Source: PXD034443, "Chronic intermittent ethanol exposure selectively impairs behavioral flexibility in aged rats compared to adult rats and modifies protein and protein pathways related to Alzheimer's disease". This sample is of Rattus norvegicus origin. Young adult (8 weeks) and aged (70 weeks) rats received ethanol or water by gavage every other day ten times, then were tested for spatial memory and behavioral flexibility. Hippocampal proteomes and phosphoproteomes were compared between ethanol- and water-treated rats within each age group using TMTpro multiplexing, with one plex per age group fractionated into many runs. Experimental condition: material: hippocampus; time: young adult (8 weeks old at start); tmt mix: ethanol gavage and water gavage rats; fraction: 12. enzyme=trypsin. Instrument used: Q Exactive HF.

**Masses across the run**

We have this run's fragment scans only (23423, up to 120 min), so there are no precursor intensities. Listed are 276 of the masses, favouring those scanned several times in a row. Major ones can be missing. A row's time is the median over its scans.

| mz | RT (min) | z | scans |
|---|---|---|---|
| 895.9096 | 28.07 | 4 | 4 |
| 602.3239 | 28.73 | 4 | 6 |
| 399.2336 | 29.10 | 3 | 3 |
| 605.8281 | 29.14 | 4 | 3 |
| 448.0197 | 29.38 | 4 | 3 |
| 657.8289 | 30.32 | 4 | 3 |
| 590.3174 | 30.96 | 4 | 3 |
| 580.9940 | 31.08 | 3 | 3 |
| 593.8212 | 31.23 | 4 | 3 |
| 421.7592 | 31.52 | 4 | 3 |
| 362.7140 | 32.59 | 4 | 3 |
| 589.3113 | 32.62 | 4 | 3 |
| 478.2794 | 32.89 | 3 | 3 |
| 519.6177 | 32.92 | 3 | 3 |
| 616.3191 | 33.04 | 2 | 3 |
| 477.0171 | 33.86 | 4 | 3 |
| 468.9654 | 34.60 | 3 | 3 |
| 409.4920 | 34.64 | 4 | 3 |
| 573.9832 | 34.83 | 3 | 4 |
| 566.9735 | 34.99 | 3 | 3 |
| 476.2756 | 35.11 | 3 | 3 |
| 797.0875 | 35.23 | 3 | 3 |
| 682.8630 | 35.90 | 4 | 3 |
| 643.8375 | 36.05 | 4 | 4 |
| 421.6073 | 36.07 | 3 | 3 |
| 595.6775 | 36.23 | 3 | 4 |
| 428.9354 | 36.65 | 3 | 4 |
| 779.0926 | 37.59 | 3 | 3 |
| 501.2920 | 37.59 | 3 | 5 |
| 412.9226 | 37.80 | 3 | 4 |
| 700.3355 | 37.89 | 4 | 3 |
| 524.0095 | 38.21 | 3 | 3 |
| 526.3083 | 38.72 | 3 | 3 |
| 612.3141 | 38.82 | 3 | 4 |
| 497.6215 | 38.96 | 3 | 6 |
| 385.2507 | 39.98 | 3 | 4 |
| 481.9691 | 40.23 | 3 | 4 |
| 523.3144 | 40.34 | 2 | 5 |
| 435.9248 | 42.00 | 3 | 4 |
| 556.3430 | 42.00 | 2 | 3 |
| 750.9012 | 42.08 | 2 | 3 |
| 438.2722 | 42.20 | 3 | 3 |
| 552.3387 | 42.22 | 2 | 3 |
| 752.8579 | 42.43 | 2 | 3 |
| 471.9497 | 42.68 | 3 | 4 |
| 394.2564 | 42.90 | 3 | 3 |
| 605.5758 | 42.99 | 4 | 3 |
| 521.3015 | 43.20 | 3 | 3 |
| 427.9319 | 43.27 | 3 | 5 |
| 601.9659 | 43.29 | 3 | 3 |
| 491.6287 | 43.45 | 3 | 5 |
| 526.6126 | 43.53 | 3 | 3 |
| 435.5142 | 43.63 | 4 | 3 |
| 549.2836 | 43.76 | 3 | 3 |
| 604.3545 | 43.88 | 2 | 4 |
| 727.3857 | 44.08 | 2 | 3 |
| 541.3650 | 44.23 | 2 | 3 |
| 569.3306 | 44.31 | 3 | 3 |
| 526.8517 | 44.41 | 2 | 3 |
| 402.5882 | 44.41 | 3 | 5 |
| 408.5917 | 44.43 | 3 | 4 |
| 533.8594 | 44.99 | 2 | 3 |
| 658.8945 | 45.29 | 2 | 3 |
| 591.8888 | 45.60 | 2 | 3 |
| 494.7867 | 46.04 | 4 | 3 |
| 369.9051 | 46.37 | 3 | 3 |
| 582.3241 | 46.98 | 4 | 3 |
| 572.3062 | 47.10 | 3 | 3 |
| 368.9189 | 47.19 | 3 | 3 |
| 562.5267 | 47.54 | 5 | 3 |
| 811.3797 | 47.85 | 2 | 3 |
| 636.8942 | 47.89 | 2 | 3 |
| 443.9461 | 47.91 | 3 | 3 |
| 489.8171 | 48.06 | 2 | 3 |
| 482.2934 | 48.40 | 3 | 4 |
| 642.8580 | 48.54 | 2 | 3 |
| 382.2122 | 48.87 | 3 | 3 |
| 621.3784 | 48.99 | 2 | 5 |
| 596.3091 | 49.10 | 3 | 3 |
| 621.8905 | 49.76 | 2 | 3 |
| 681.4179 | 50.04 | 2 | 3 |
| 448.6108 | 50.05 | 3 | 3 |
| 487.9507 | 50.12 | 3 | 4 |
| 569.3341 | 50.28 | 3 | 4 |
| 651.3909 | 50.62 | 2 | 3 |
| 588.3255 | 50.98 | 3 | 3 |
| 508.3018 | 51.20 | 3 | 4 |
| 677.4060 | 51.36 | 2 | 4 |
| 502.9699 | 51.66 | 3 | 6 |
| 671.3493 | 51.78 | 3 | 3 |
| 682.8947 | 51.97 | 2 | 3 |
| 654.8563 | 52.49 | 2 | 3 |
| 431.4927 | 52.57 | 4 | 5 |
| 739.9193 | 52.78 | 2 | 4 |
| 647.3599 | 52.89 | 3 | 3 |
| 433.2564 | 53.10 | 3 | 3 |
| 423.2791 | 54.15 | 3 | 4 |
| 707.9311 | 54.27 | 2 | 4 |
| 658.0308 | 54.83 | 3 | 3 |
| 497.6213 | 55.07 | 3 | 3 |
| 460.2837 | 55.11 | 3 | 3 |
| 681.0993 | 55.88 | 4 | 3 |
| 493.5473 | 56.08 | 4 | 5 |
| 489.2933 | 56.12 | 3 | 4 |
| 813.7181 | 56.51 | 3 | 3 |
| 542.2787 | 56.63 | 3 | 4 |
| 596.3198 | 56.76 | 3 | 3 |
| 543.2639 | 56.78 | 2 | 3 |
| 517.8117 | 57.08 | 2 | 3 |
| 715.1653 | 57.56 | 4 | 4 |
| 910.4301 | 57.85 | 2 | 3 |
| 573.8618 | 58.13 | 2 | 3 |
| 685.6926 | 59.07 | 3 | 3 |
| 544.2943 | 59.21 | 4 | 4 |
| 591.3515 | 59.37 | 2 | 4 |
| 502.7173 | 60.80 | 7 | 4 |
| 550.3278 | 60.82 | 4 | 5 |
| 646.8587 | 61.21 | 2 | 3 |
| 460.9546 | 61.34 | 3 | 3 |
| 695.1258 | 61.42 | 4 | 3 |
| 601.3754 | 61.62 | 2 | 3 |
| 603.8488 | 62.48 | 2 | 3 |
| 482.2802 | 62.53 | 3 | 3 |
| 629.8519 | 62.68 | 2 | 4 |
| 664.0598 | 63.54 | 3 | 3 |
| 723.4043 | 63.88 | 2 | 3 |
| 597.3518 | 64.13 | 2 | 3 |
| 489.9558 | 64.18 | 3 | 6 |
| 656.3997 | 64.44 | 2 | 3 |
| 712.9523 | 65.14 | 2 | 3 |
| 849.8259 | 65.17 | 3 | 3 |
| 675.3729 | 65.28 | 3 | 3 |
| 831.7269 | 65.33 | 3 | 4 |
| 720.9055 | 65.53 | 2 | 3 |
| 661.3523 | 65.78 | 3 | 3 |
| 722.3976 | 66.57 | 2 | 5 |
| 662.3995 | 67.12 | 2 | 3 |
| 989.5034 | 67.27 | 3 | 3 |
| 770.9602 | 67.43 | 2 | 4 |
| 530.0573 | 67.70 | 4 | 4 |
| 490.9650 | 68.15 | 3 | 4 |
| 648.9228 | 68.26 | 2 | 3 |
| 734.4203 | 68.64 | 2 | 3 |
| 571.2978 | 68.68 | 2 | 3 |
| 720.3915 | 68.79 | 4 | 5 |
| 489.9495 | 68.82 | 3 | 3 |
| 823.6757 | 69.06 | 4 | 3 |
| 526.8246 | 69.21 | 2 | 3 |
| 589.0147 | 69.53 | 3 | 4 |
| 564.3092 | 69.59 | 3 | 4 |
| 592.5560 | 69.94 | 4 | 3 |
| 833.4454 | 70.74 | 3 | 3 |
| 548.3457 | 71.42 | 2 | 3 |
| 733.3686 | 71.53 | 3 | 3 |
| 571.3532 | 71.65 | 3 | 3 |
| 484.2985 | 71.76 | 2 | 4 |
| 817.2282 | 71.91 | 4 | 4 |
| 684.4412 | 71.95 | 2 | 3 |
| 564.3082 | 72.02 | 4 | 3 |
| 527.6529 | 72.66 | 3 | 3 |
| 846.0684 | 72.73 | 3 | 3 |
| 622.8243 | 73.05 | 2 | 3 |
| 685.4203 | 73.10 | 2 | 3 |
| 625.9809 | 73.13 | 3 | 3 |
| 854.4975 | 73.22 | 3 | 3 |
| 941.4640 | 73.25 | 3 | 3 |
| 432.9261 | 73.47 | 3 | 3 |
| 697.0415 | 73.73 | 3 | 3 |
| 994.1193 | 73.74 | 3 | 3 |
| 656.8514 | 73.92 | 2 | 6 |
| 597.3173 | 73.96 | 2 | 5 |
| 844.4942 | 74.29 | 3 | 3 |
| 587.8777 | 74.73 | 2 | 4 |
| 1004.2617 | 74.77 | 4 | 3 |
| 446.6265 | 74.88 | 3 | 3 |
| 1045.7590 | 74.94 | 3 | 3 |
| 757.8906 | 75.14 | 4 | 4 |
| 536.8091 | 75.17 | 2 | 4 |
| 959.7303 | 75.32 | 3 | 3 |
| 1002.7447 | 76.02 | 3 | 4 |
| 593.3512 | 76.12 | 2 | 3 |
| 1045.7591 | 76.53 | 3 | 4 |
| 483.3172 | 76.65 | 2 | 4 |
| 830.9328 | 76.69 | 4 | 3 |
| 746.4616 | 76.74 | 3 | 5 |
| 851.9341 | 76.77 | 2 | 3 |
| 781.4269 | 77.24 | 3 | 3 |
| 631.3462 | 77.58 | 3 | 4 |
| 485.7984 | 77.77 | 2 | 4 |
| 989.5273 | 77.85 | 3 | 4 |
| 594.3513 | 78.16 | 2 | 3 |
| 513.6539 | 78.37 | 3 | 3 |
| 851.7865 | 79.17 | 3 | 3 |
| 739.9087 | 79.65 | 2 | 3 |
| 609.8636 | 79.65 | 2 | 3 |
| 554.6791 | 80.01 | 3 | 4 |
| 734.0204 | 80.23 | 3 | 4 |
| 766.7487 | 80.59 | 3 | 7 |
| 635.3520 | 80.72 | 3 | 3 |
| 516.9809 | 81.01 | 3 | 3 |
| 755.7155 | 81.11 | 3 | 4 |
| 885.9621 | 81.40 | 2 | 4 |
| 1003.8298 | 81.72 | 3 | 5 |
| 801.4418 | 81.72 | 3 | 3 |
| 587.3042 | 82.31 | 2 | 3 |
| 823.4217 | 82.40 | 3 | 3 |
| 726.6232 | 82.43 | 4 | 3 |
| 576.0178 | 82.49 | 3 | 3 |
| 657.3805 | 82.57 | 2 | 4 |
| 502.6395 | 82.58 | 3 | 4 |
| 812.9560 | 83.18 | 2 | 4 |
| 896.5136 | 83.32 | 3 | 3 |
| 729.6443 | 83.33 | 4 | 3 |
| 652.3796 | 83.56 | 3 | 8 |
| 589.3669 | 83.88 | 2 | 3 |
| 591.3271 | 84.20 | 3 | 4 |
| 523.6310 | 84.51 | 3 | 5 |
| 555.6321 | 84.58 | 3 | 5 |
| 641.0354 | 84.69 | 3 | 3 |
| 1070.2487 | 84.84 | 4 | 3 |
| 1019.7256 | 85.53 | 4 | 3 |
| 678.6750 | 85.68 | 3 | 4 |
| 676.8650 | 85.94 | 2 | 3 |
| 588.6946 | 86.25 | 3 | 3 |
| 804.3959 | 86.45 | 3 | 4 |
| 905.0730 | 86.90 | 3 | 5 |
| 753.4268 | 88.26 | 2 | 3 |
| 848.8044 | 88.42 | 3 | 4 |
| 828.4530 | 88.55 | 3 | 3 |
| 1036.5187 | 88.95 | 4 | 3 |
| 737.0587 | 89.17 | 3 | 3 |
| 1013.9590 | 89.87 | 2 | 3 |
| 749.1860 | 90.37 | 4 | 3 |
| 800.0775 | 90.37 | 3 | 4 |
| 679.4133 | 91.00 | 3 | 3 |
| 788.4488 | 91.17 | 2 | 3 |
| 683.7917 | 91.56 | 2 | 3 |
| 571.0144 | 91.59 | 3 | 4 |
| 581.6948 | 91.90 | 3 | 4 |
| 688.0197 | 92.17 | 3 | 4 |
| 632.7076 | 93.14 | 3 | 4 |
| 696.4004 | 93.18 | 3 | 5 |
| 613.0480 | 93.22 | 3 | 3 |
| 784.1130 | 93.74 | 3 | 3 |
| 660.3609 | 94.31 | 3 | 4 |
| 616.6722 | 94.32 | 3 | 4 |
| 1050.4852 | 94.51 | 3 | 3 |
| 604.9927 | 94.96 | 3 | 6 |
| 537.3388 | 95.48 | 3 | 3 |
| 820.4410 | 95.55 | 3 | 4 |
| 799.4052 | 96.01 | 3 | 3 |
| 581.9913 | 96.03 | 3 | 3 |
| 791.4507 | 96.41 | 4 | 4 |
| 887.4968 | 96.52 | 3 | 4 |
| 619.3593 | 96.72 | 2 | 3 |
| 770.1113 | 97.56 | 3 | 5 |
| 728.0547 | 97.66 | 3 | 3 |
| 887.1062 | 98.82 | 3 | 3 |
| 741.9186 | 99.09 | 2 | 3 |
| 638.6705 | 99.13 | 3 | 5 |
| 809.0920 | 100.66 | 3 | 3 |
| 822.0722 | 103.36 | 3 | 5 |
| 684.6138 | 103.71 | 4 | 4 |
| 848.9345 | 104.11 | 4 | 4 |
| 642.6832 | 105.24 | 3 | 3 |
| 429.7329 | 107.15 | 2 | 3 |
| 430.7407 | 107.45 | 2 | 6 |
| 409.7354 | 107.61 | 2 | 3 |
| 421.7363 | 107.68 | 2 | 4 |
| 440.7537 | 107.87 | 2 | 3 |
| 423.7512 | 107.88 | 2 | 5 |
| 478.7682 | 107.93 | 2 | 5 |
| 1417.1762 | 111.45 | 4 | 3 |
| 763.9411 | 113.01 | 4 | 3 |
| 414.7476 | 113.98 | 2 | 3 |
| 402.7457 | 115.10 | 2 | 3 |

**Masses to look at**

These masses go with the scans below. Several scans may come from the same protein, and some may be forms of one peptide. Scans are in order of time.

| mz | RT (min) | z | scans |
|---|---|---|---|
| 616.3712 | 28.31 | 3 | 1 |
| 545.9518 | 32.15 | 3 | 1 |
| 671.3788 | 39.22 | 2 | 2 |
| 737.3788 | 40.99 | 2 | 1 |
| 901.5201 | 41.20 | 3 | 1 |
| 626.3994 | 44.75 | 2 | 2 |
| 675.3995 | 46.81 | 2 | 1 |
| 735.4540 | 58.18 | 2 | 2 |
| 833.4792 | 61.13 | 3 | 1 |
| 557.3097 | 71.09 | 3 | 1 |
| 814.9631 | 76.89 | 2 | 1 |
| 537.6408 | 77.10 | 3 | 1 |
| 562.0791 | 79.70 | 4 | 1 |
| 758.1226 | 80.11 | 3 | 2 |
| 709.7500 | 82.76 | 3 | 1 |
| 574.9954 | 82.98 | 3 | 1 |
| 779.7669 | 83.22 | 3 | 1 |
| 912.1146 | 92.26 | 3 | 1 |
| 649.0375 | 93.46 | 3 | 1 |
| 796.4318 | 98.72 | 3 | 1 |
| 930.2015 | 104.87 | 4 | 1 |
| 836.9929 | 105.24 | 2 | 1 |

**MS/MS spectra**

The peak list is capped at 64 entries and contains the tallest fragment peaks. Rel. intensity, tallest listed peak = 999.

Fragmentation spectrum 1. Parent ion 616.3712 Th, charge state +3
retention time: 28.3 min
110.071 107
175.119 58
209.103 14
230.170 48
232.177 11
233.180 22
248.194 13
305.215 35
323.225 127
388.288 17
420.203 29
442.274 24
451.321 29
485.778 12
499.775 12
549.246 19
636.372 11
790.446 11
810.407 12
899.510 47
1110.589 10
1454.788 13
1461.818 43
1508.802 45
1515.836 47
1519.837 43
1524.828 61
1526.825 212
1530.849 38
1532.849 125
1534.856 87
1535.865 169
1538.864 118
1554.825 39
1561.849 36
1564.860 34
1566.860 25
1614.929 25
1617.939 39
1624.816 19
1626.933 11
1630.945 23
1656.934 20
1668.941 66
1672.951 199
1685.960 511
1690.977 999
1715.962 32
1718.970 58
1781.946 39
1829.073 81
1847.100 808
Ions assigned:
m/z 175.119: y1 +R
m/z 420.203: y3 +MN
m/z 549.246: y4 +E
m/z 1110.589: y6 +K(tmtpro)E
m/z 1847.100: parent
m/z 305.215: tag ion
Peptide call: (tmtpro)-K(tmtpro)K(tmtpro)EEMNR (confidence 80%)
Protein: DnaJ homolog subfamily C member 2 (Dnajc2, Q7TQ20), if the peptide is right

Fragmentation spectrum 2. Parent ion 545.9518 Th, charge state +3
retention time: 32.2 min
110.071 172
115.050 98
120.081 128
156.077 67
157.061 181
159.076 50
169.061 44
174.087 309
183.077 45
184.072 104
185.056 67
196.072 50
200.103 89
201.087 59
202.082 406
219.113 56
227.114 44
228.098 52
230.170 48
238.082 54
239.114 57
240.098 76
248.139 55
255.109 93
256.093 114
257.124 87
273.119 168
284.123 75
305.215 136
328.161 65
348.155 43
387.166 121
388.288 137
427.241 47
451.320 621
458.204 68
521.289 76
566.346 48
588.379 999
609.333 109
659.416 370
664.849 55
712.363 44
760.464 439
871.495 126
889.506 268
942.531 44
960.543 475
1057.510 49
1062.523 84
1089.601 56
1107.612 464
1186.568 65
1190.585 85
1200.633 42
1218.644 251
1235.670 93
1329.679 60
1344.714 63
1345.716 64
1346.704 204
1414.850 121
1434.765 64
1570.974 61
Ions assigned:
m/z 451.320: y1 +K(tmtpro)
m/z 588.379: y2 +H
m/z 659.416: y3 +A
m/z 760.464: y4 +T
m/z 889.506: y5 +E
m/z 960.543: y6 +A
m/z 1107.612: y7 +F
m/z 1235.670: y8 +Q
m/z 1434.765: y10 +AQ
m/z 202.082: b2 +NS
m/z 273.119: b3 +A
m/z 871.495: y5-H2O
m/z 942.531: y6-H2O
m/z 1089.601: y7-H2O
m/z 1218.644: y8-NH3
m/z 609.333: y8-H2O++
m/z 1345.716: y9-H2O
m/z 1346.704: y9-NH3
m/z 184.072: b2-H2O
m/z 185.056: b2-NH3
m/z 255.109: b3-H2O
m/z 256.093: b3-NH3
m/z 174.087: a2
m/z 159.076: internal SA
m/z 183.077: internal AE-H2O
m/z 200.103: internal AQ
m/z 201.087: internal AE
m/z 219.113: internal FA
m/z 257.124: internal QQ
m/z 328.161: internal AQQ
m/z 348.155: internal FAE
m/z 110.071: imm(H)
m/z 120.081: imm(F)
m/z 305.215: tag ion
Peptide call: NSAQQFAETAHK(tmtpro) (confidence 99%)
Protein: Syntaxin-binding protein 6 (Stxbp6, A0A8I6AIW8)

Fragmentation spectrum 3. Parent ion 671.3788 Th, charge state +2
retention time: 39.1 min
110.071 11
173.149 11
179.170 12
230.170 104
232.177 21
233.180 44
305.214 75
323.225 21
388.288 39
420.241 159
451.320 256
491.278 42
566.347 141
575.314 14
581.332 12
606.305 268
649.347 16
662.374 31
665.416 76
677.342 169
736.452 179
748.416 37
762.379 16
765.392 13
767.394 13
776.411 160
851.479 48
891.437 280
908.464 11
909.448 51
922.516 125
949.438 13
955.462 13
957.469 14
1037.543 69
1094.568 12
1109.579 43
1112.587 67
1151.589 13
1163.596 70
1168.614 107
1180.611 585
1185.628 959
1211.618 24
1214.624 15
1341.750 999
Ions assigned:
m/z 451.320: y1 +K(tmtpro)
m/z 566.347: y2 +D
m/z 665.416: y3 +V
m/z 736.452: y4 +A
m/z 851.479: y5 +D
m/z 922.516: y6 +A
m/z 420.241: b1 +(tmtpro)-D
m/z 491.278: b2 +A
m/z 606.305: b3 +D
m/z 677.342: b4 +A
m/z 776.411: b5 +V
m/z 891.437: b6 +D
m/z 649.347: a4
m/z 748.416: a5
m/z 662.374: parent-H2O++
m/z 1341.750: parent
m/z 305.214: tag ion
Peptide call: (tmtpro)-DADAVDK(tmtpro) (confidence 99%)
Protein: Protein S100-A1 (S100a1, P35467)

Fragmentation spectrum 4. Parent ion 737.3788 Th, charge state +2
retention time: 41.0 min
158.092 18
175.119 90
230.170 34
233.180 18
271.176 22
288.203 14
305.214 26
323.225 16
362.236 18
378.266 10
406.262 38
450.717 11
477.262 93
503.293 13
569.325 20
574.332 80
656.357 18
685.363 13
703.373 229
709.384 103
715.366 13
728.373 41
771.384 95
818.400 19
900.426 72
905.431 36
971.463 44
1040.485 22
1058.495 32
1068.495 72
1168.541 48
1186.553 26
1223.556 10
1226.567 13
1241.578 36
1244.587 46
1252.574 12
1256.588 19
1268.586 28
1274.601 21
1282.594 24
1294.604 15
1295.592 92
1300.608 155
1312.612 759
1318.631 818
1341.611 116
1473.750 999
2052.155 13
Ions assigned:
m/z 175.119: y1 +R
m/z 288.203: y2 +L
m/z 503.293: y4 +SQ
m/z 574.332: y5 +A
m/z 703.373: y6 +E
m/z 818.400: y7 +D
m/z 905.431: y8 +S
m/z 1068.495: y9 +Y
m/z 406.262: b1 +(tmtpro)-T
m/z 569.325: b2 +Y
m/z 656.357: b3 +S
m/z 771.384: b4 +D
m/z 900.426: b5 +E
m/z 971.463: b6 +A
m/z 1058.495: b7 +S
m/z 1186.553: b8 +Q
m/z 158.092: y1-NH3
m/z 271.176: y2-NH3
m/z 685.363: y6-H2O
m/z 1040.485: b7-H2O
m/z 1168.541: b8-H2O
m/z 378.266: a1
m/z 728.373: parent-H2O++
m/z 1473.750: parent
m/z 305.214: tag ion
Peptide call: (tmtpro)-TYSDEASQLR (confidence 99%)
Protein: Rab11 family-interacting protein 5 (Rab11fip5, A0A0G2K1W1)

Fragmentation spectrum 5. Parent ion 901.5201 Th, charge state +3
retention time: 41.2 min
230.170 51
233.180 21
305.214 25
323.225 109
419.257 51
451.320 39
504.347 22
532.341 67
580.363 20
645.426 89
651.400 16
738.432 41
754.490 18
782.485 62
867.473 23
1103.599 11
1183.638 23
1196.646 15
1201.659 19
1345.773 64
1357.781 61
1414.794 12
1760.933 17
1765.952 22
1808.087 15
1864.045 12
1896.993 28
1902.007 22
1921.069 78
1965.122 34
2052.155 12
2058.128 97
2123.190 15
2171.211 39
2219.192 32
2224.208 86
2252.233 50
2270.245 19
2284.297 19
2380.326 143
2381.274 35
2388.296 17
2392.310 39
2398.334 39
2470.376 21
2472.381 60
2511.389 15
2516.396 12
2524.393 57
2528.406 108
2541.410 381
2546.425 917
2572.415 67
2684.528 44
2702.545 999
Ions assigned: nothing assigned
Peptide call: unknown

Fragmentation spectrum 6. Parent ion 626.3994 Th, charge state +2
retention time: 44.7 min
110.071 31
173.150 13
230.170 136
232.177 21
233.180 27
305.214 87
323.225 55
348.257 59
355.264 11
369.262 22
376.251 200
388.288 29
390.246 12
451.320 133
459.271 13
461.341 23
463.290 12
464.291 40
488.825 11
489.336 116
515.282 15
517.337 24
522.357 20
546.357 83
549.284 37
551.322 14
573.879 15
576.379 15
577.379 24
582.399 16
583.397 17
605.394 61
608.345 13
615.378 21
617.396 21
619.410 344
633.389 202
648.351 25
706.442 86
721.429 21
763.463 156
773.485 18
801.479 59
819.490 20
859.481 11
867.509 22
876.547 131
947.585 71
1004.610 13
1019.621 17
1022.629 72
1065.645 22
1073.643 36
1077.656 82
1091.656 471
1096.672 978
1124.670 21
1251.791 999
Ions assigned:
m/z 451.320: y1 +K(tmtpro)
m/z 522.357: y2 +A
m/z 619.410: y3 +P
m/z 706.442: y4 +S
m/z 763.463: y5 +G
m/z 876.547: y6 +L
m/z 376.251: b1 +(tmtpro)-A
m/z 489.336: b2 +L
m/z 546.357: b3 +G
m/z 633.389: b4 +S
m/z 801.479: b6 +PA
m/z 615.378: b4-H2O
m/z 348.257: a1
m/z 461.341: a2
m/z 605.394: a4
m/z 773.485: a6
m/z 617.396: parent-H2O++
m/z 1251.791: parent
m/z 305.214: tag ion
Peptide call: (tmtpro)-ALGSPAK(tmtpro) (confidence 99%)
Protein: N-acetylneuraminate-9-phosphate synthase (Nans, A0A8I6GKW3)

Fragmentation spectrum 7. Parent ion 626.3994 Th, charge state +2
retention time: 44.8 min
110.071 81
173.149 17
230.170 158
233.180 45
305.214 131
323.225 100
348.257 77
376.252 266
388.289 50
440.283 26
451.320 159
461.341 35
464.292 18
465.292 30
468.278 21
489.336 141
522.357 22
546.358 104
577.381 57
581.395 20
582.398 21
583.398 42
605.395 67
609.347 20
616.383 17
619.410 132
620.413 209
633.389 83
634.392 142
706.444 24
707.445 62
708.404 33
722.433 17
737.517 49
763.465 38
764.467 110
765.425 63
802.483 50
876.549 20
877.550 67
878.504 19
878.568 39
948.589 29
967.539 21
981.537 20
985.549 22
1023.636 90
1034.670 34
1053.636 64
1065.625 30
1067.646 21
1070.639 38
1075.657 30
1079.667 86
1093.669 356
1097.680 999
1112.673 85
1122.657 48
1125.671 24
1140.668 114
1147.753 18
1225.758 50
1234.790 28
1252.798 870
Same precursor as scan 6 and at about the same time. Recurring here: scan 6's b3, b4, y1, y2, y3, y4, y5 and y6.
Ions assigned:
m/z 451.320: y1 +K(tmtpro)
m/z 522.357: y2 +A
m/z 619.410: y3 +P
m/z 706.444: y4 +S
m/z 763.465: y5 +G
m/z 876.549: y6 +L
m/z 376.252: b1 +(tmtpro)-A
m/z 489.336: b2 +L
m/z 546.358: b3 +G
m/z 633.389: b4 +S
m/z 348.257: a1
m/z 461.341: a2
m/z 605.395: a4
m/z 305.214: tag ion
Peptide call: (tmtpro)-ALGSPAK(tmtpro) (confidence 99%)
Protein: N-acetylneuraminate-9-phosphate synthase (Nans, A0A8I6GKW3)

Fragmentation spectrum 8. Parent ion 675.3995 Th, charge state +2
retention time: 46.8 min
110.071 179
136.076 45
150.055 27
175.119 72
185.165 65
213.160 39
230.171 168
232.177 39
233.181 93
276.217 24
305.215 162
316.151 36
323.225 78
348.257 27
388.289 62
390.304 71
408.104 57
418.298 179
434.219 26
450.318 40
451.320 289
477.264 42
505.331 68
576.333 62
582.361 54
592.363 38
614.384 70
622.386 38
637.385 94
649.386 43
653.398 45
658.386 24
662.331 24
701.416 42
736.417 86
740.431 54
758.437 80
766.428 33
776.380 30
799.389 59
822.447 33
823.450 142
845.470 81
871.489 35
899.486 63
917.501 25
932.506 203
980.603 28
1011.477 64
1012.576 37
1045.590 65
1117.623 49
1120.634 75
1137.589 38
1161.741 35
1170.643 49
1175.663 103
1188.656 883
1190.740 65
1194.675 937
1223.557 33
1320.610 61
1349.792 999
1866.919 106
Ions assigned:
m/z 451.320: y1 +K(tmtpro)
m/z 614.384: y2 +Y
m/z 701.416: y3 +S
m/z 758.437: y4 +G
m/z 845.470: y5 +S
m/z 932.506: y6 +S
m/z 418.298: b1 +(tmtpro)-L
m/z 505.331: b2 +S
m/z 592.363: b3 +S
m/z 649.386: b4 +G
m/z 736.417: b5 +S
m/z 899.486: b6 +Y
m/z 740.431: y4-H2O
m/z 390.304: a1
m/z 871.489: a6
m/z 1349.792: parent
m/z 136.076: imm(Y)
m/z 305.215: tag ion
Peptide call: (tmtpro)-LSSGSYK(tmtpro) (confidence 99%)
Protein: SR-related and CTD-associated factor 8 (Scaf8, Q63623)

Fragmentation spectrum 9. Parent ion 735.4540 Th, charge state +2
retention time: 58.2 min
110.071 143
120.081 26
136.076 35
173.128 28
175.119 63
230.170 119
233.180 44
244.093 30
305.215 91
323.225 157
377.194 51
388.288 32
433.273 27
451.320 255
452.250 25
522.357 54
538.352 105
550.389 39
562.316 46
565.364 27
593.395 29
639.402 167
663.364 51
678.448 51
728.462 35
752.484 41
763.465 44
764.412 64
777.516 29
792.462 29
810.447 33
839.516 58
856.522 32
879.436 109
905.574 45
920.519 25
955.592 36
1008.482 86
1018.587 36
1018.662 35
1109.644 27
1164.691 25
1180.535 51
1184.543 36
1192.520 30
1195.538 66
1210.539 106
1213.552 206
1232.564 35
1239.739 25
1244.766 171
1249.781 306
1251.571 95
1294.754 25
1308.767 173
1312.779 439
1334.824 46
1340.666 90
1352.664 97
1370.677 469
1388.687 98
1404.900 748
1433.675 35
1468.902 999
Ions assigned:
m/z 451.320: y1 +K(tmtpro)
m/z 550.389: y2 +V
m/z 678.448: y3 +Q
m/z 777.516: y4 +V
m/z 905.574: y6 +GA
m/z 1018.662: y7 +L
m/z 452.250: b1 +(tmtpro)-M(ox)
m/z 792.462: b5
m/z 920.519: b6 +Q
m/z 728.462: b5-CH4SO
m/z 856.522: b6-CH4SO
m/z 955.592: b7-CH4SO
m/z 305.215: tag ion
Peptide call: (tmtpro)-M(ox)LGAVQVK(tmtpro) (confidence 80%) or (tmtpro)-M(ox)LNIQVK(tmtpro) (confidence 10%)
Different peptides fit this precursor.
Protein: Syntaxin-binding protein 6 (Stxbp6, A0A8I6AIW8), if the peptide is right

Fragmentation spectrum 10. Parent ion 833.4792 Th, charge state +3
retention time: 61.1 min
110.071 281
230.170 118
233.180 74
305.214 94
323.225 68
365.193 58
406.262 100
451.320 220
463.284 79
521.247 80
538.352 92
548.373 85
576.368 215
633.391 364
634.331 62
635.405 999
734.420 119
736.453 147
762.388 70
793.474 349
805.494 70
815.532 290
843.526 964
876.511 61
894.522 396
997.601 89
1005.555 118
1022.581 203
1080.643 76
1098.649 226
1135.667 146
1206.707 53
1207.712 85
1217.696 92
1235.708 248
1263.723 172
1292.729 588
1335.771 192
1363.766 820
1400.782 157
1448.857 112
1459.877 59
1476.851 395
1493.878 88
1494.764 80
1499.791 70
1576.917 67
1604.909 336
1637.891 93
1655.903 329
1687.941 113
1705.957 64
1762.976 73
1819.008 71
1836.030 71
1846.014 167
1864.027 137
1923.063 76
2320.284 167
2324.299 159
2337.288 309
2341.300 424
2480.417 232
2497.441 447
Ions assigned:
m/z 451.320: y1 +K(tmtpro)
m/z 538.352: y2 +S
m/z 635.405: y3 +P
m/z 736.453: y4 +T
m/z 793.474: y5 +G
m/z 894.522: y6 +T
m/z 1022.581: y7 +Q
m/z 1135.667: y8 +L
m/z 1206.707: y9 +A
m/z 1263.723: y10 +G
m/z 1400.782: y11 +H
m/z 1655.903: y14 +PGT
m/z 1923.063: y17 +GPL
m/z 406.262: b1 +(tmtpro)-T
m/z 463.284: b2 +G
m/z 576.368: b3 +L
m/z 633.391: b4 +G
m/z 843.526: b6 +PL
m/z 997.601: b8 +PG
m/z 1098.649: b9 +T
m/z 1235.708: b10 +H
m/z 1292.729: b11 +G
m/z 1363.766: b12 +A
m/z 1476.851: b13 +L
m/z 1604.909: b14 +Q
m/z 1705.957: b15 +T
m/z 1762.976: b16 +G
m/z 1864.027: b17 +T
m/z 876.511: y6-H2O
m/z 1005.555: y7-NH3
m/z 1637.891: y14-H2O
m/z 1080.643: b9-H2O
m/z 1217.696: b10-H2O
m/z 1687.941: b15-H2O
m/z 1846.014: b17-H2O
m/z 548.373: a3
m/z 815.532: a6
m/z 1207.712: a10
m/z 1335.771: a12
m/z 1448.857: a13
m/z 1576.917: a14
m/z 1836.030: a17
m/z 521.247: internal PGTHGA
m/z 110.071: imm(H)
m/z 305.214: tag ion
Peptide call: (tmtpro)-TGLGPLPGTHGALQTGTPSK(tmtpro) (confidence 99%)
Protein: Phosphatidylinositol 4,5-bisphosphate 5-phosphatase A (Inpp5j, Q9JMC1)

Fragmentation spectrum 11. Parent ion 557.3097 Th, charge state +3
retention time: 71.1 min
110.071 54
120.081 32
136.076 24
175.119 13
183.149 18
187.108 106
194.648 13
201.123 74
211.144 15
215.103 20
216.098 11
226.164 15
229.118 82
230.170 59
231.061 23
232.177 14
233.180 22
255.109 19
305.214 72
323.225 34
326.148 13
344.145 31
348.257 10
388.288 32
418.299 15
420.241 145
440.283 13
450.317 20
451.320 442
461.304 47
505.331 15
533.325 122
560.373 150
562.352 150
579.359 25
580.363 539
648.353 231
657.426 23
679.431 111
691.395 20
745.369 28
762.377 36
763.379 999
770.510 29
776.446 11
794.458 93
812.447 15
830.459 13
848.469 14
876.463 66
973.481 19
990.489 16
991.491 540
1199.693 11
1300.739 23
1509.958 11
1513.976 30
Ions assigned:
m/z 451.320: y1 +K(tmtpro)
m/z 226.164: y1++
m/z 580.363: y2 +E
m/z 679.431: y3 +V
m/z 794.458: y4 +D
m/z 420.241: b1 +(tmtpro)-D
m/z 533.325: b2 +L
m/z 648.353: b3 +D
m/z 763.379: b4 +D
m/z 876.463: b5 +L
m/z 991.491: b6 +D
m/z 562.352: y2-H2O
m/z 776.446: y4-H2O
m/z 745.369: b4-H2O
m/z 973.481: b6-H2O
m/z 505.331: a2
m/z 848.469: a5
m/z 187.108: internal DV-CO
m/z 201.123: internal LD-CO
m/z 215.103: internal DV
m/z 229.118: internal LD
m/z 231.061: internal DD
m/z 344.145: internal LDD
m/z 305.214: tag ion
Peptide call: (tmtpro)-DLDDLDVEK(tmtpro) (confidence 99%)
Protein: Voltage-gated delayed rectifier potassium channel KCNH1 (Kcnh1, Q63472)

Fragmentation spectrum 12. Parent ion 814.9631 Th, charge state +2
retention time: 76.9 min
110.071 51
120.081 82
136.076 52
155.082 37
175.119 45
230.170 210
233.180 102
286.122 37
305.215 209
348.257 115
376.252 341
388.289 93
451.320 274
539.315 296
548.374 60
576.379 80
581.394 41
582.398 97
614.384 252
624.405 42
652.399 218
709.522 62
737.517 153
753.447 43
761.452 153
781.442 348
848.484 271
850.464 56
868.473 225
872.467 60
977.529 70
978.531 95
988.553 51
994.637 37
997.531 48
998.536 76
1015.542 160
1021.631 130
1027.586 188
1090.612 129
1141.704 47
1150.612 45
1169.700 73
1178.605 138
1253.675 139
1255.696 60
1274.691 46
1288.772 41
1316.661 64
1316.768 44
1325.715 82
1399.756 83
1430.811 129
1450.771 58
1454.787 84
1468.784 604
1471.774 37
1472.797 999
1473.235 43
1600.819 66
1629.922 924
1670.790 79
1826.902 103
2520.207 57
Ions assigned:
m/z 451.320: y1 +K(tmtpro)
m/z 614.384: y2 +Y
m/z 761.452: y3 +F
m/z 848.484: y4 +S
m/z 977.529: y5 +E
m/z 1090.612: y6 +L
m/z 1253.675: y7 +Y
m/z 376.252: b1 +(tmtpro)-A
m/z 539.315: b2 +Y
m/z 652.399: b3 +L
m/z 781.442: b4 +E
m/z 868.473: b5 +S
m/z 1015.542: b6 +F
m/z 1178.605: b7 +Y
m/z 850.464: b5-H2O
m/z 997.531: b6-H2O
m/z 348.257: a1
m/z 624.405: a3
m/z 753.447: a4
m/z 1150.612: a7
m/z 120.081: imm(F)
m/z 136.076: imm(Y)
m/z 305.215: tag ion
Peptide call: (tmtpro)-AYLESFYK(tmtpro) (confidence 99%)
Protein: ATPase H+ transporting V0 subunit D1 (Atp6v0d1, F7FFW7)

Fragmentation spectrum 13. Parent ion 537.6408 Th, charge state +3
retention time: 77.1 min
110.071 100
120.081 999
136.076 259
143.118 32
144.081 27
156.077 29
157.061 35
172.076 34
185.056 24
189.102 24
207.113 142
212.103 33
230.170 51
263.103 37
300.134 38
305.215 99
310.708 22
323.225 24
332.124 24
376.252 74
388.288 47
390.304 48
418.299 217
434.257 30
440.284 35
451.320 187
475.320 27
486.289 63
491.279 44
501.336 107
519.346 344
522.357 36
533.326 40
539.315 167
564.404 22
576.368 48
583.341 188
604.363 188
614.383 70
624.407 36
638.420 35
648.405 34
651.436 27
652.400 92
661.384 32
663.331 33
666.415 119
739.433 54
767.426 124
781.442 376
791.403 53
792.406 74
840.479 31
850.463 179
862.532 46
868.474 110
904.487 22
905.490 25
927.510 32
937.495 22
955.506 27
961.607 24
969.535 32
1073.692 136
Against scan 12, this peptide measures about 18.01 Da lighter. Shared peaks include that scan's b1, b2, b3, b4, y1 and y2. Moved by the same mass: that scan's b5 to 850.463.
Ions assigned:
m/z 451.320: y1 +K(tmtpro)
m/z 614.383: y2 +Y
m/z 376.252: b1 +(tmtpro)-A
m/z 539.315: b2 +Y
m/z 652.400: b3 +L
m/z 781.442: b4 +E
m/z 850.463: b5 +S(-h2o)
m/z 624.407: a3
m/z 120.081: imm(F)
m/z 136.076: imm(Y)
m/z 305.215: tag ion
Peptide call: (tmtpro)-AYLES(-h2o)FYK(tmtpro) (confidence 65%)
Protein: ATPase H+ transporting V0 subunit D1 (Atp6v0d1, F7FFW7), if the peptide is right

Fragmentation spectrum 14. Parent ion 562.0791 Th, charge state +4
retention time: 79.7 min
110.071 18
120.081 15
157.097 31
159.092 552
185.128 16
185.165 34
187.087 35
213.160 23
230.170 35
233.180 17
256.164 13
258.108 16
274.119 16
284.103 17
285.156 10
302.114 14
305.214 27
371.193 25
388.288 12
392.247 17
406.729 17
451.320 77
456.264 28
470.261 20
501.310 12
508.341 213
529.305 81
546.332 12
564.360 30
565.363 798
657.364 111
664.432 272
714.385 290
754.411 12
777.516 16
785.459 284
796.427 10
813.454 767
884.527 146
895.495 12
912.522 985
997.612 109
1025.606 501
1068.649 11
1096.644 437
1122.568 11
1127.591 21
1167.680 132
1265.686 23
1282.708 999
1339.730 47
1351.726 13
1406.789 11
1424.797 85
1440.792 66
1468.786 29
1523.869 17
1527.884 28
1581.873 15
Ions assigned:
m/z 451.320: y1 +K(tmtpro)
m/z 508.341: y2 +G
m/z 565.363: y3 +G
m/z 664.432: y4 +V
m/z 777.516: y5 +L
m/z 392.247: b1 +(tmtpro)-S
m/z 529.305: b2 +H
m/z 657.364: b3 +Q
m/z 714.385: b4 +G
m/z 813.454: b5 +V
m/z 912.522: b6 +V
m/z 1025.606: b7 +I
m/z 1096.644: b8 +A
m/z 1167.680: b9 +A
m/z 1282.708: b10 +D
m/z 1468.786: b11 +W
m/z 1581.873: b12 +L
m/z 796.427: b5-NH3
m/z 895.495: b6-NH3
m/z 1265.686: b10-NH3
m/z 501.310: a2
m/z 785.459: a5
m/z 884.527: a6
m/z 997.612: a7
m/z 1068.649: a8
m/z 1440.792: a11
m/z 157.097: internal GV
m/z 185.128: internal IA
m/z 185.165: internal VI-CO
m/z 213.160: internal VI
m/z 256.164: internal GVV
m/z 258.108: internal AAD
m/z 274.119: internal DW-CO
m/z 285.156: internal QGV
m/z 302.114: internal DW
m/z 371.193: internal IAAD
m/z 456.264: internal WLVG
m/z 110.071: imm(H)
m/z 159.092: imm(W)
m/z 305.214: tag ion
Peptide call: (tmtpro)-SHQGVVIAADWLVGGK(tmtpro) (confidence 99%)
Protein: WD repeat-containing protein 37 (Wdr37, A0ABK0LE87)

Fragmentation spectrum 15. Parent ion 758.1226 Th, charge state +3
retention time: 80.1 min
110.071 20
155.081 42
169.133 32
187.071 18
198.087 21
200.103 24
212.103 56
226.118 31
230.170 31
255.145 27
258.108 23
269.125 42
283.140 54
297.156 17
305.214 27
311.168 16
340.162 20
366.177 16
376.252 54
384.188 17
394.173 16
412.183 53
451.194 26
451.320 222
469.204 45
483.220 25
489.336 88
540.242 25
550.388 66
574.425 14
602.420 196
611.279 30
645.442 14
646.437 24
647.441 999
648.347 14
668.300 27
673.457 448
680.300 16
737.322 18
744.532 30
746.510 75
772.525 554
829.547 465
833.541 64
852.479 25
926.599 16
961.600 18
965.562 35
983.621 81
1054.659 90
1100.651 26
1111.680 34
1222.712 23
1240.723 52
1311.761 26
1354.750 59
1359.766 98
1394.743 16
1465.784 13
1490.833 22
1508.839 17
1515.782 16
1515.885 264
Ions assigned:
m/z 451.320: y1 +K(tmtpro)
m/z 550.388: y2 +V
m/z 647.441: y3 +P
m/z 746.510: y4 +V
m/z 833.541: y5 +S
m/z 961.600: y6 +Q
m/z 376.252: b1 +(tmtpro)-A
m/z 489.336: b2 +L
m/z 602.420: b3 +L
m/z 673.457: b4 +A
m/z 772.525: b5 +V
m/z 829.547: b6 +G
m/z 926.599: b7 +P
m/z 983.621: b8 +G
m/z 1054.659: b9 +A
m/z 1111.680: b10 +G
m/z 1240.723: b11 +E
m/z 1311.761: b12 +A
m/z 1222.712: b11-H2O
m/z 1508.839: b14-H2O
m/z 574.425: a3
m/z 744.532: a5
m/z 155.081: internal GP
m/z 187.071: internal GE
m/z 200.103: internal AQ
m/z 212.103: internal GPG
m/z 226.118: internal PGA
m/z 258.108: internal AGE
m/z 283.140: internal GPGA
m/z 412.183: internal PGAGE
m/z 483.220: internal PGAGEA
m/z 305.214: tag ion
Peptide call: (tmtpro)-ALLAVGPGAGEAQSVPVK(tmtpro) (confidence 99%)
Protein: Plexin-B1 (Plxnb1, D3ZDX5)

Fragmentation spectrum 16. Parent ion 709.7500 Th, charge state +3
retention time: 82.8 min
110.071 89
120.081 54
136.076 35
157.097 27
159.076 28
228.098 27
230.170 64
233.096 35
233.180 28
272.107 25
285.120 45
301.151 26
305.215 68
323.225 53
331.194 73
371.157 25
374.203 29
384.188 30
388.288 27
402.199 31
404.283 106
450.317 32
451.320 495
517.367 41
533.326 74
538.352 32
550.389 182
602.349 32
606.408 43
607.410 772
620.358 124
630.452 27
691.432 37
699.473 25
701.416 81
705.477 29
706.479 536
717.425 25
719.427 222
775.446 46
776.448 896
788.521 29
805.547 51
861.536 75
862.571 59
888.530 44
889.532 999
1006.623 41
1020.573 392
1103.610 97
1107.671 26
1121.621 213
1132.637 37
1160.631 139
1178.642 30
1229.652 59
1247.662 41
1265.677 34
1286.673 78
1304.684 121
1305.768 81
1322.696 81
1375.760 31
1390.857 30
Ions assigned:
m/z 451.320: y1 +K(tmtpro)
m/z 550.389: y2 +V
m/z 607.410: y3 +G
m/z 706.479: y4 +V
m/z 805.547: y5 +V
m/z 862.571: y6 +G
m/z 1006.623: y8 +GS
m/z 1107.671: y9 +T
m/z 404.283: b1 +(tmtpro)-V
m/z 533.326: b2 +E
m/z 620.358: b3 +S
m/z 719.427: b4 +V
m/z 776.448: b5 +G
m/z 889.532: b6 +L
m/z 1020.573: b7 +M
m/z 1121.621: b8 +T
m/z 1178.642: b9 +G
m/z 1265.677: b10 +S
m/z 1322.696: b11 +G
m/z 788.521: y5-NH3
m/z 602.349: b3-H2O
m/z 701.416: b4-H2O
m/z 1103.610: b8-H2O
m/z 1160.631: b9-H2O
m/z 1247.662: b10-H2O
m/z 1304.684: b11-H2O
m/z 691.432: a4
m/z 861.536: a6
m/z 157.097: internal VG
m/z 159.076: internal TG
m/z 233.096: internal MT
m/z 301.151: internal GSGV
m/z 305.215: tag ion
Peptide call: (tmtpro)-VESVGLMTGSGVVGVK(tmtpro) (confidence 99%)
Protein: Multifunctional protein CAD (Cad, A6HA81)

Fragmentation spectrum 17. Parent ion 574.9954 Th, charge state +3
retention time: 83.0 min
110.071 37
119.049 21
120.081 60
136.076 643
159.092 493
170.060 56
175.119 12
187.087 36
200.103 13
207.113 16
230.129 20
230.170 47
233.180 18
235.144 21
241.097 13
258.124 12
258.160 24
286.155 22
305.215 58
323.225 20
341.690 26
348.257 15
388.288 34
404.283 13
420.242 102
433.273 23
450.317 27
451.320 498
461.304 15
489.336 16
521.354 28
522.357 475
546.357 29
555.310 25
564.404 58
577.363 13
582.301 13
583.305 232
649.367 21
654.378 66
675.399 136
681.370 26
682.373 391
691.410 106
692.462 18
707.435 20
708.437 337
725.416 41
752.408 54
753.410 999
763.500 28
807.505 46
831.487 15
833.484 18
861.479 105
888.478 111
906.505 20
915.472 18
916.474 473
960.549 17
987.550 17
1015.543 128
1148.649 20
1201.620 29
Ions assigned:
m/z 451.320: y1 +K(tmtpro)
m/z 522.357: y2 +A
m/z 708.437: y3 +W
m/z 807.505: y4 +V
m/z 420.242: b1 +(tmtpro)-D
m/z 583.305: b2 +Y
m/z 682.373: b3 +V
m/z 753.410: b4 +A
m/z 916.474: b5 +Y
m/z 1015.543: b6 +V
m/z 1201.620: b7 +W
m/z 691.410: y3-NH3
m/z 555.310: a2
m/z 654.378: a3
m/z 725.416: a4
m/z 888.478: a5
m/z 987.550: a6
m/z 230.129: internal WA-CO
m/z 258.124: internal WA
m/z 258.160: internal VW-CO
m/z 286.155: internal VW
m/z 136.076: imm(Y)
m/z 159.092: imm(W)
m/z 305.215: tag ion
Peptide call: (tmtpro)-DYVAYVWAK(tmtpro) (confidence 99%)
Protein: Phosphatidylinositol 4,5-bisphosphate 5-phosphatase A (Inpp5j, Q9JMC1)

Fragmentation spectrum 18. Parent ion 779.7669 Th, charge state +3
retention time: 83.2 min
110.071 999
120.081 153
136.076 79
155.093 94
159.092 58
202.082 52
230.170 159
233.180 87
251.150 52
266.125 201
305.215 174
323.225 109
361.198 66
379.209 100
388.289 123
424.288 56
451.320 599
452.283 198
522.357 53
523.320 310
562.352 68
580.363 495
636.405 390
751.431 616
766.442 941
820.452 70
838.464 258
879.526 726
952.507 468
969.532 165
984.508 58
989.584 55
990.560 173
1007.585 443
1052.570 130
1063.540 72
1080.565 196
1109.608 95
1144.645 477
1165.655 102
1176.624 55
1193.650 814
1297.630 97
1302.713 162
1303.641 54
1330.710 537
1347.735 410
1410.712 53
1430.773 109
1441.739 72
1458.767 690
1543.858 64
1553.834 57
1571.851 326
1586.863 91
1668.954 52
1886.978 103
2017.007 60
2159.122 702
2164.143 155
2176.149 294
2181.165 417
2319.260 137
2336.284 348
Ions assigned:
m/z 451.320: y1 +K(tmtpro)
m/z 580.363: y2 +E
m/z 766.442: y3 +W
m/z 879.526: y4 +L
m/z 1007.585: y5 +Q
m/z 1144.645: y6 +H
m/z 1586.863: y10
m/z 452.283: b1 +(tmtpro)-F
m/z 523.320: b2 +A
m/z 636.405: b3 +I
m/z 751.431: b4 +D
m/z 838.464: b5 +S
m/z 952.507: b6 +N
m/z 1080.565: b7 +Q
m/z 1193.650: b8 +L
m/z 1330.710: b9 +H
m/z 1458.767: b10 +Q
m/z 1571.851: b11 +L
m/z 1886.978: b13 +WE
m/z 562.352: y2-H2O
m/z 990.560: y5-NH3
m/z 820.452: b5-H2O
m/z 1063.540: b7-NH3
m/z 1176.624: b8-NH3
m/z 1441.739: b10-NH3
m/z 1553.834: b11-H2O
m/z 424.288: a1
m/z 1052.570: a7
m/z 1165.655: a8
m/z 1302.713: a9
m/z 1430.773: a10
m/z 1543.858: a11
m/z 202.082: internal SN
m/z 251.150: internal LH
m/z 266.125: internal HQ
m/z 379.209: internal QLH
m/z 110.071: imm(H)
m/z 120.081: imm(F)
m/z 159.092: imm(W)
m/z 305.215: tag ion
Peptide call: (tmtpro)-FAIDSNQLHQLWEK(tmtpro) (confidence 99%)
Protein: Phosphatidylinositol 4,5-bisphosphate 5-phosphatase A (Inpp5j, Q9JMC1)

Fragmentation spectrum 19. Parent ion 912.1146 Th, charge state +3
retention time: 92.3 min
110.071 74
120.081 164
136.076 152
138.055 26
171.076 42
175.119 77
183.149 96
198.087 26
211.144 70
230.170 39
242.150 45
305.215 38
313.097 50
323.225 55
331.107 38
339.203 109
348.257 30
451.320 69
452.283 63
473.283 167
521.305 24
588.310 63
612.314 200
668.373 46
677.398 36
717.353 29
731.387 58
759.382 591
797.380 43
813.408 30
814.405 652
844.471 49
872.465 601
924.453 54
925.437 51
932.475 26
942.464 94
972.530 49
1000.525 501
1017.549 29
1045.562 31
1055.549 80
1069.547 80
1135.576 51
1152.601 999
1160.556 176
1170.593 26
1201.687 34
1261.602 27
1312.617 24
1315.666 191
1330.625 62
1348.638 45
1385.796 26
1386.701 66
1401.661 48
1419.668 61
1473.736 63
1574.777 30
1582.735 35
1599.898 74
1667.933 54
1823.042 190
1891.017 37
Ions assigned:
m/z 175.119: y1 +R
m/z 473.283: y4 +ANL
m/z 588.310: y5 +D
m/z 717.353: y6 +E
m/z 814.405: y7 +P
m/z 942.464: y8 +Q
m/z 1055.549: y9 +L
m/z 1152.601: y10 +P
m/z 1315.666: y11 +Y
m/z 1386.701: y12 +A
m/z 1473.736: y13 +S
m/z 1574.777: y14 +T
m/z 452.283: b1 +(tmtpro)-F
m/z 612.314: b2 +C(cam)
m/z 759.382: b3 +F
m/z 872.465: b4 +L
m/z 1000.525: b5 +Q
m/z 1160.556: b6 +C(cam)
m/z 1261.602: b7 +T
m/z 1348.638: b8 +S
m/z 1419.668: b9 +A
m/z 1582.735: b10 +Y
m/z 797.380: y7-NH3
m/z 924.453: y8-H2O
m/z 925.437: y8-NH3
m/z 1135.576: y10-NH3
m/z 1330.625: b8-H2O
m/z 1401.661: b9-H2O
m/z 731.387: a3
m/z 844.471: a4
m/z 972.530: a5
m/z 183.149: internal PL-CO
m/z 211.144: internal PL
m/z 242.150: internal LQ
m/z 339.203: internal PLQ
m/z 120.081: imm(F)
m/z 136.076: imm(Y)
m/z 305.215: tag ion
Peptide call: (tmtpro)-FC(cam)FLQC(cam)TSAYPLQPEDANLR (confidence 99%)
Protein: N-acetylneuraminate-9-phosphate synthase (Nans, A0A8I6GKW3)

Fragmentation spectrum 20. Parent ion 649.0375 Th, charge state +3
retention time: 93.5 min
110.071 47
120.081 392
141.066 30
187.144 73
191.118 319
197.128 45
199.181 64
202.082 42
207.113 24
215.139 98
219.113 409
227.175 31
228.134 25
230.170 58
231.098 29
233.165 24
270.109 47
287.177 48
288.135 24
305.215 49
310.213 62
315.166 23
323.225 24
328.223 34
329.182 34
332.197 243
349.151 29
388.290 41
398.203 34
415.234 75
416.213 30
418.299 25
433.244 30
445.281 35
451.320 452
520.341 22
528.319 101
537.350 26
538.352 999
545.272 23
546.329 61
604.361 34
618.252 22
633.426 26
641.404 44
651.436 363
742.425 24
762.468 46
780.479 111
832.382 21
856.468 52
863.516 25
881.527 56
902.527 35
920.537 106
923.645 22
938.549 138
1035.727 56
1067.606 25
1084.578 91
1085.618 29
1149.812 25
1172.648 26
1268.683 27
Ions assigned:
m/z 451.320: y1 +K(tmtpro)
m/z 538.352: y2 +S
m/z 651.436: y3 +L
m/z 780.479: y4 +E
m/z 881.527: y5 +T
m/z 938.549: y6 +G
m/z 1085.618: y7 +F
m/z 1172.648: y8 +S
m/z 219.113: b2 +AF
m/z 332.197: b3 +I
m/z 445.281: b4 +I
m/z 546.329: b5 +T
m/z 520.341: y2-H2O
m/z 633.426: y3-H2O
m/z 762.468: y4-H2O
m/z 863.516: y5-H2O
m/z 920.537: y6-H2O
m/z 1067.606: y7-H2O
m/z 1268.683: y9-H2O
m/z 528.319: b5-H2O
m/z 641.404: b6-H2O
m/z 191.118: a2
m/z 187.144: internal IT-CO
m/z 197.128: internal IT-H2O
m/z 199.181: internal II-CO
m/z 202.082: internal NS
m/z 215.139: internal IT
m/z 227.175: internal II
m/z 228.134: internal IN
m/z 231.098: internal TE
m/z 310.213: internal IIT-H2O
m/z 315.166: internal INS
m/z 328.223: internal IIT
m/z 329.182: internal TIN
m/z 349.151: internal NSF
m/z 416.213: internal TINS
m/z 120.081: imm(F)
m/z 305.215: tag ion
Peptide call: AFIITINSFGTELSK(tmtpro) (confidence 99%)
Protein: ATPase H+ transporting V0 subunit D1 (Atp6v0d1, F7FFW7)

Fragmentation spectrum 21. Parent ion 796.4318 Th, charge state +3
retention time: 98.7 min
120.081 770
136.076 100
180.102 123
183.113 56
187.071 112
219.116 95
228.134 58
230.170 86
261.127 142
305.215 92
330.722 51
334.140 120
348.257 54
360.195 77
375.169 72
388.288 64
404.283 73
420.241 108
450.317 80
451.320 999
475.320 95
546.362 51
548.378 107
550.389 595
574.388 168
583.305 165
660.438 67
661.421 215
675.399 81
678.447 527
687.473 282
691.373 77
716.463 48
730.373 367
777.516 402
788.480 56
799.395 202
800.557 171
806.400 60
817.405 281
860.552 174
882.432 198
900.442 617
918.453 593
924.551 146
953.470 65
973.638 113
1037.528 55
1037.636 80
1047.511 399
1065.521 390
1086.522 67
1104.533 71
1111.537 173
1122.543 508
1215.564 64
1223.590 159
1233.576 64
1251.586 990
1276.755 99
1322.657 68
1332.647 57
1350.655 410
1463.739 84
Ions assigned:
m/z 451.320: y1 +K(tmtpro)
m/z 550.389: y2 +V
m/z 678.447: y3 +Q
m/z 777.516: y4 +V
m/z 924.551: y5 +M(ox)
m/z 1037.636: y6 +L
m/z 420.241: b1 +(tmtpro)-D
m/z 583.305: b2 +Y
m/z 730.373: b3 +F
m/z 817.405: b4 +S
m/z 918.453: b5 +T
m/z 1065.521: b6 +F
m/z 1122.543: b7 +G
m/z 1251.586: b8 +E
m/z 1350.655: b9 +V
m/z 1463.739: b10 +L
m/z 660.438: y3-H2O
m/z 661.421: y3-NH3
m/z 860.552: y5-CH4SO
m/z 973.638: y6-CH4SO
m/z 799.395: b4-H2O
m/z 900.442: b5-H2O
m/z 1047.511: b6-H2O
m/z 1104.533: b7-H2O
m/z 1233.576: b8-H2O
m/z 1332.647: b9-H2O
m/z 1037.528: a6
m/z 1223.590: a8
m/z 1322.657: a9
m/z 187.071: internal GE
m/z 228.134: internal VQ
m/z 261.127: internal LM(ox)
m/z 334.140: internal FGE
m/z 360.195: internal VLM(ox)
m/z 375.169: internal M(ox)VQ
m/z 120.081: imm(F)
m/z 136.076: imm(Y)
m/z 305.215: tag ion
Peptide call: (tmtpro)-DYFSTFGEVLM(ox)VQVK(tmtpro) (confidence 99%)
Protein: TAR DNA-binding protein 43 (Tardbp, A0A8I6GLU8)

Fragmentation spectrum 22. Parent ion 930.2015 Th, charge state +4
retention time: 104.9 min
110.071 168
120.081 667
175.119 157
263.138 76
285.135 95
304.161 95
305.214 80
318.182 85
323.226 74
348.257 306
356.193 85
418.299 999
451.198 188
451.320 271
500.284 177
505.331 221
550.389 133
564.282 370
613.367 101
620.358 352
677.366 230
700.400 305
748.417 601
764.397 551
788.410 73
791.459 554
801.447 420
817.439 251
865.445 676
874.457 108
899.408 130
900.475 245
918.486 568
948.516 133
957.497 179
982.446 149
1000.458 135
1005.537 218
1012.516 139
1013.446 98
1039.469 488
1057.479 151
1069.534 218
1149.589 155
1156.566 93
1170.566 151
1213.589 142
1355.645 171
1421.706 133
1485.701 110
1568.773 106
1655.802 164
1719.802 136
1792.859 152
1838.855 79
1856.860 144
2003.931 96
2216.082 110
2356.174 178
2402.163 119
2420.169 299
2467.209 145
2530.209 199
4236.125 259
Ions assigned:
m/z 175.119: y1 +R
m/z 304.161: y2 +E
m/z 451.198: y3 +M(ox)
m/z 564.282: y4 +L
m/z 677.366: y5 +L
m/z 764.397: y6 +S
m/z 865.445: y7 +T
m/z 1012.516: y8 +F
m/z 1069.534: y9 +G
m/z 1156.566: y10 +S
m/z 1213.589: y11 +G
m/z 1485.701: y15
m/z 1719.802: y17 +SF
m/z 1856.860: y18 +H
m/z 2003.931: y19 +F
m/z 2216.082: y21 +LV
m/z 2420.169: y23 +GF
m/z 418.299: b1 +(tmtpro)-L
m/z 505.331: b2 +S
m/z 620.358: b3 +D
m/z 748.417: b4 +Q
m/z 899.408: b5 +C(triox)
m/z 1000.458: b6 +T
m/z 1057.479: b7 +G
m/z 1170.566: b8 +L
m/z 1355.645: b10 +QG
m/z 500.284: y4-CH4SO
m/z 613.367: y5-CH4SO
m/z 700.400: y6-CH4SO
m/z 801.447: y7-CH4SO
m/z 948.516: y8-CH4SO
m/z 1005.537: y9-CH4SO
m/z 1149.589: y11-CH4SO
m/z 1421.706: y15-CH4SO
m/z 1568.773: y16-CH4SO
m/z 1655.802: y17-CH4SO
m/z 1792.859: y18-CH4SO
m/z 1838.855: y18-H2O
m/z 2356.174: y23-CH4SO
m/z 2402.163: y23-H2O
m/z 2530.209: y24-H2O
m/z 982.446: b6-H2O
m/z 1039.469: b7-H2O
m/z 285.135: internal FH
m/z 318.182: internal GFL
m/z 356.193: internal GLQG
m/z 110.071: imm(H)
m/z 120.081: imm(F)
m/z 305.214: tag ion
Peptide call: (tmtpro)-LSDQC(triox)TGLQGFLVFHSFGGGTGSGFTSLLM(ox)ER (confidence 90%)
Protein: Tubulin alpha-4A chain (Tuba4a, Q5XIF6)

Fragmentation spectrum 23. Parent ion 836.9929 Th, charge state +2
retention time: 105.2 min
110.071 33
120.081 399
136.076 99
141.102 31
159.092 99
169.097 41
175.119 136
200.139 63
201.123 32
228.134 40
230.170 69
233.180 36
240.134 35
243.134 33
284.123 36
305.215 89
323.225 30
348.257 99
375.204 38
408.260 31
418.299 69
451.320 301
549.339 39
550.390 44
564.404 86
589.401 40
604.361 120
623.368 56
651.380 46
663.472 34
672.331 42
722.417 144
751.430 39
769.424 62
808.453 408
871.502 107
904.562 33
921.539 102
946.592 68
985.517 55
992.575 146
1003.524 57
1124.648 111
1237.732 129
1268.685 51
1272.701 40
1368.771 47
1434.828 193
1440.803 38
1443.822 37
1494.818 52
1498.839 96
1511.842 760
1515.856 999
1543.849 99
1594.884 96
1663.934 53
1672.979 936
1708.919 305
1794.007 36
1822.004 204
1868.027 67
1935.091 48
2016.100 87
Ions assigned:
m/z 175.119: y1 +R
m/z 904.562: y8
m/z 1124.648: y10 +GY
m/z 1237.732: y11 +L
m/z 549.339: b2 +(tmtpro)-ML
m/z 769.424: b4 +GY
m/z 1003.524: b6 +FS
m/z 1272.701: b9 +LVG
m/z 985.517: b6-H2O
m/z 408.260: a1
m/z 1672.979: parent
m/z 120.081: imm(F)
m/z 136.076: imm(Y)
m/z 305.215: tag ion
Peptide call: (tmtpro)-MLGYFSLVGLLR (confidence 99%)
Protein: Eukaryotic translation initiation factor 3 subunit L (Eif3l, A0A8I5ZLD0)

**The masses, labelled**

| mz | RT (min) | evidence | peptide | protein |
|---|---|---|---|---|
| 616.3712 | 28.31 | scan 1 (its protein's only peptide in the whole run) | (tmtpro)-K(tmtpro)K(tmtpro)EEMNR (uncertain) | Dnajc2, if the peptide is right (rests on one peptide) |
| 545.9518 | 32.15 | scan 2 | NSAQQFAETAHK(tmtpro) | Stxbp6 |
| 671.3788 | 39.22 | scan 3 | (tmtpro)-DADAVDK(tmtpro) | S100a1 |
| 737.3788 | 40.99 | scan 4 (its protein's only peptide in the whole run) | (tmtpro)-TYSDEASQLR | Rab11fip5 (rests on one peptide) |
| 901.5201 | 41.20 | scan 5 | unassigned | - |
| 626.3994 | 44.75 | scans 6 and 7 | (tmtpro)-ALGSPAK(tmtpro) | Nans |
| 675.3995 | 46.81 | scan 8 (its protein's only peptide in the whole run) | (tmtpro)-LSSGSYK(tmtpro) | Scaf8 (rests on one peptide) |
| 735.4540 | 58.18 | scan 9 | (tmtpro)-M(ox)LGAVQVK(tmtpro) (uncertain) | Stxbp6, if the peptide is right |
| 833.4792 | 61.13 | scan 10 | (tmtpro)-TGLGPLPGTHGALQTGTPSK(tmtpro) | Inpp5j |
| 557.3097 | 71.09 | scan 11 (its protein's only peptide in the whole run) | (tmtpro)-DLDDLDVEK(tmtpro) | Kcnh1 (rests on one peptide) |
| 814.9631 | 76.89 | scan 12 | (tmtpro)-AYLESFYK(tmtpro) | Atp6v0d1 |
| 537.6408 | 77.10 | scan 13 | (tmtpro)-AYLES(-h2o)FYK(tmtpro) (uncertain) | Atp6v0d1, if the peptide is right |
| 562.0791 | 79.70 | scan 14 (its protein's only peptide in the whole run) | (tmtpro)-SHQGVVIAADWLVGGK(tmtpro) | Wdr37 (rests on one peptide) |
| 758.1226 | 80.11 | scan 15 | (tmtpro)-ALLAVGPGAGEAQSVPVK(tmtpro) | Plxnb1 |
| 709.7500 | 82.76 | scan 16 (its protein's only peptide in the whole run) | (tmtpro)-VESVGLMTGSGVVGVK(tmtpro) | Cad (rests on one peptide) |
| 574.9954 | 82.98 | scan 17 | (tmtpro)-DYVAYVWAK(tmtpro) | Inpp5j |
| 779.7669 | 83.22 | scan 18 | (tmtpro)-FAIDSNQLHQLWEK(tmtpro) | Inpp5j |
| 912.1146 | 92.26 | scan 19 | (tmtpro)-FC(cam)FLQC(cam)TSAYPLQPEDANLR | Nans |
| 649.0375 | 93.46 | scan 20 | AFIITINSFGTELSK(tmtpro) | Atp6v0d1 |
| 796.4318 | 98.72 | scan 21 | (tmtpro)-DYFSTFGEVLM(ox)VQVK(tmtpro) | Tardbp |
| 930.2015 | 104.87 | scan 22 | (tmtpro)-LSDQC(triox)TGLQGFLVFHSFGGGTGSGFTSLLM(ox)ER | Tuba4a |
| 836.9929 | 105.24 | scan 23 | (tmtpro)-MLGYFSLVGLLR | Eif3l |

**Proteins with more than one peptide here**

- Scans 6, 7 and 19: 2 peptides of N-acetylneuraminate-9-phosphate synthase (Nans, A0A8I6GKW3). These scans cover residues 179-198 and 272-278 of its 363 residues.
- Scans 10, 17 and 18: 3 peptides of Phosphatidylinositol 4,5-bisphosphate 5-phosphatase A (Inpp5j, Q9JMC1). These scans cover residues 16-35, 613-626 and 780-788 of its 1001 residues.
- Scans 12 and 20: 2 peptides of ATPase H+ transporting V0 subunit D1 (Atp6v0d1, F7FFW7). These scans cover residues 250-257 and 282-296 of its 413 residues. Scan 13 may belong here too.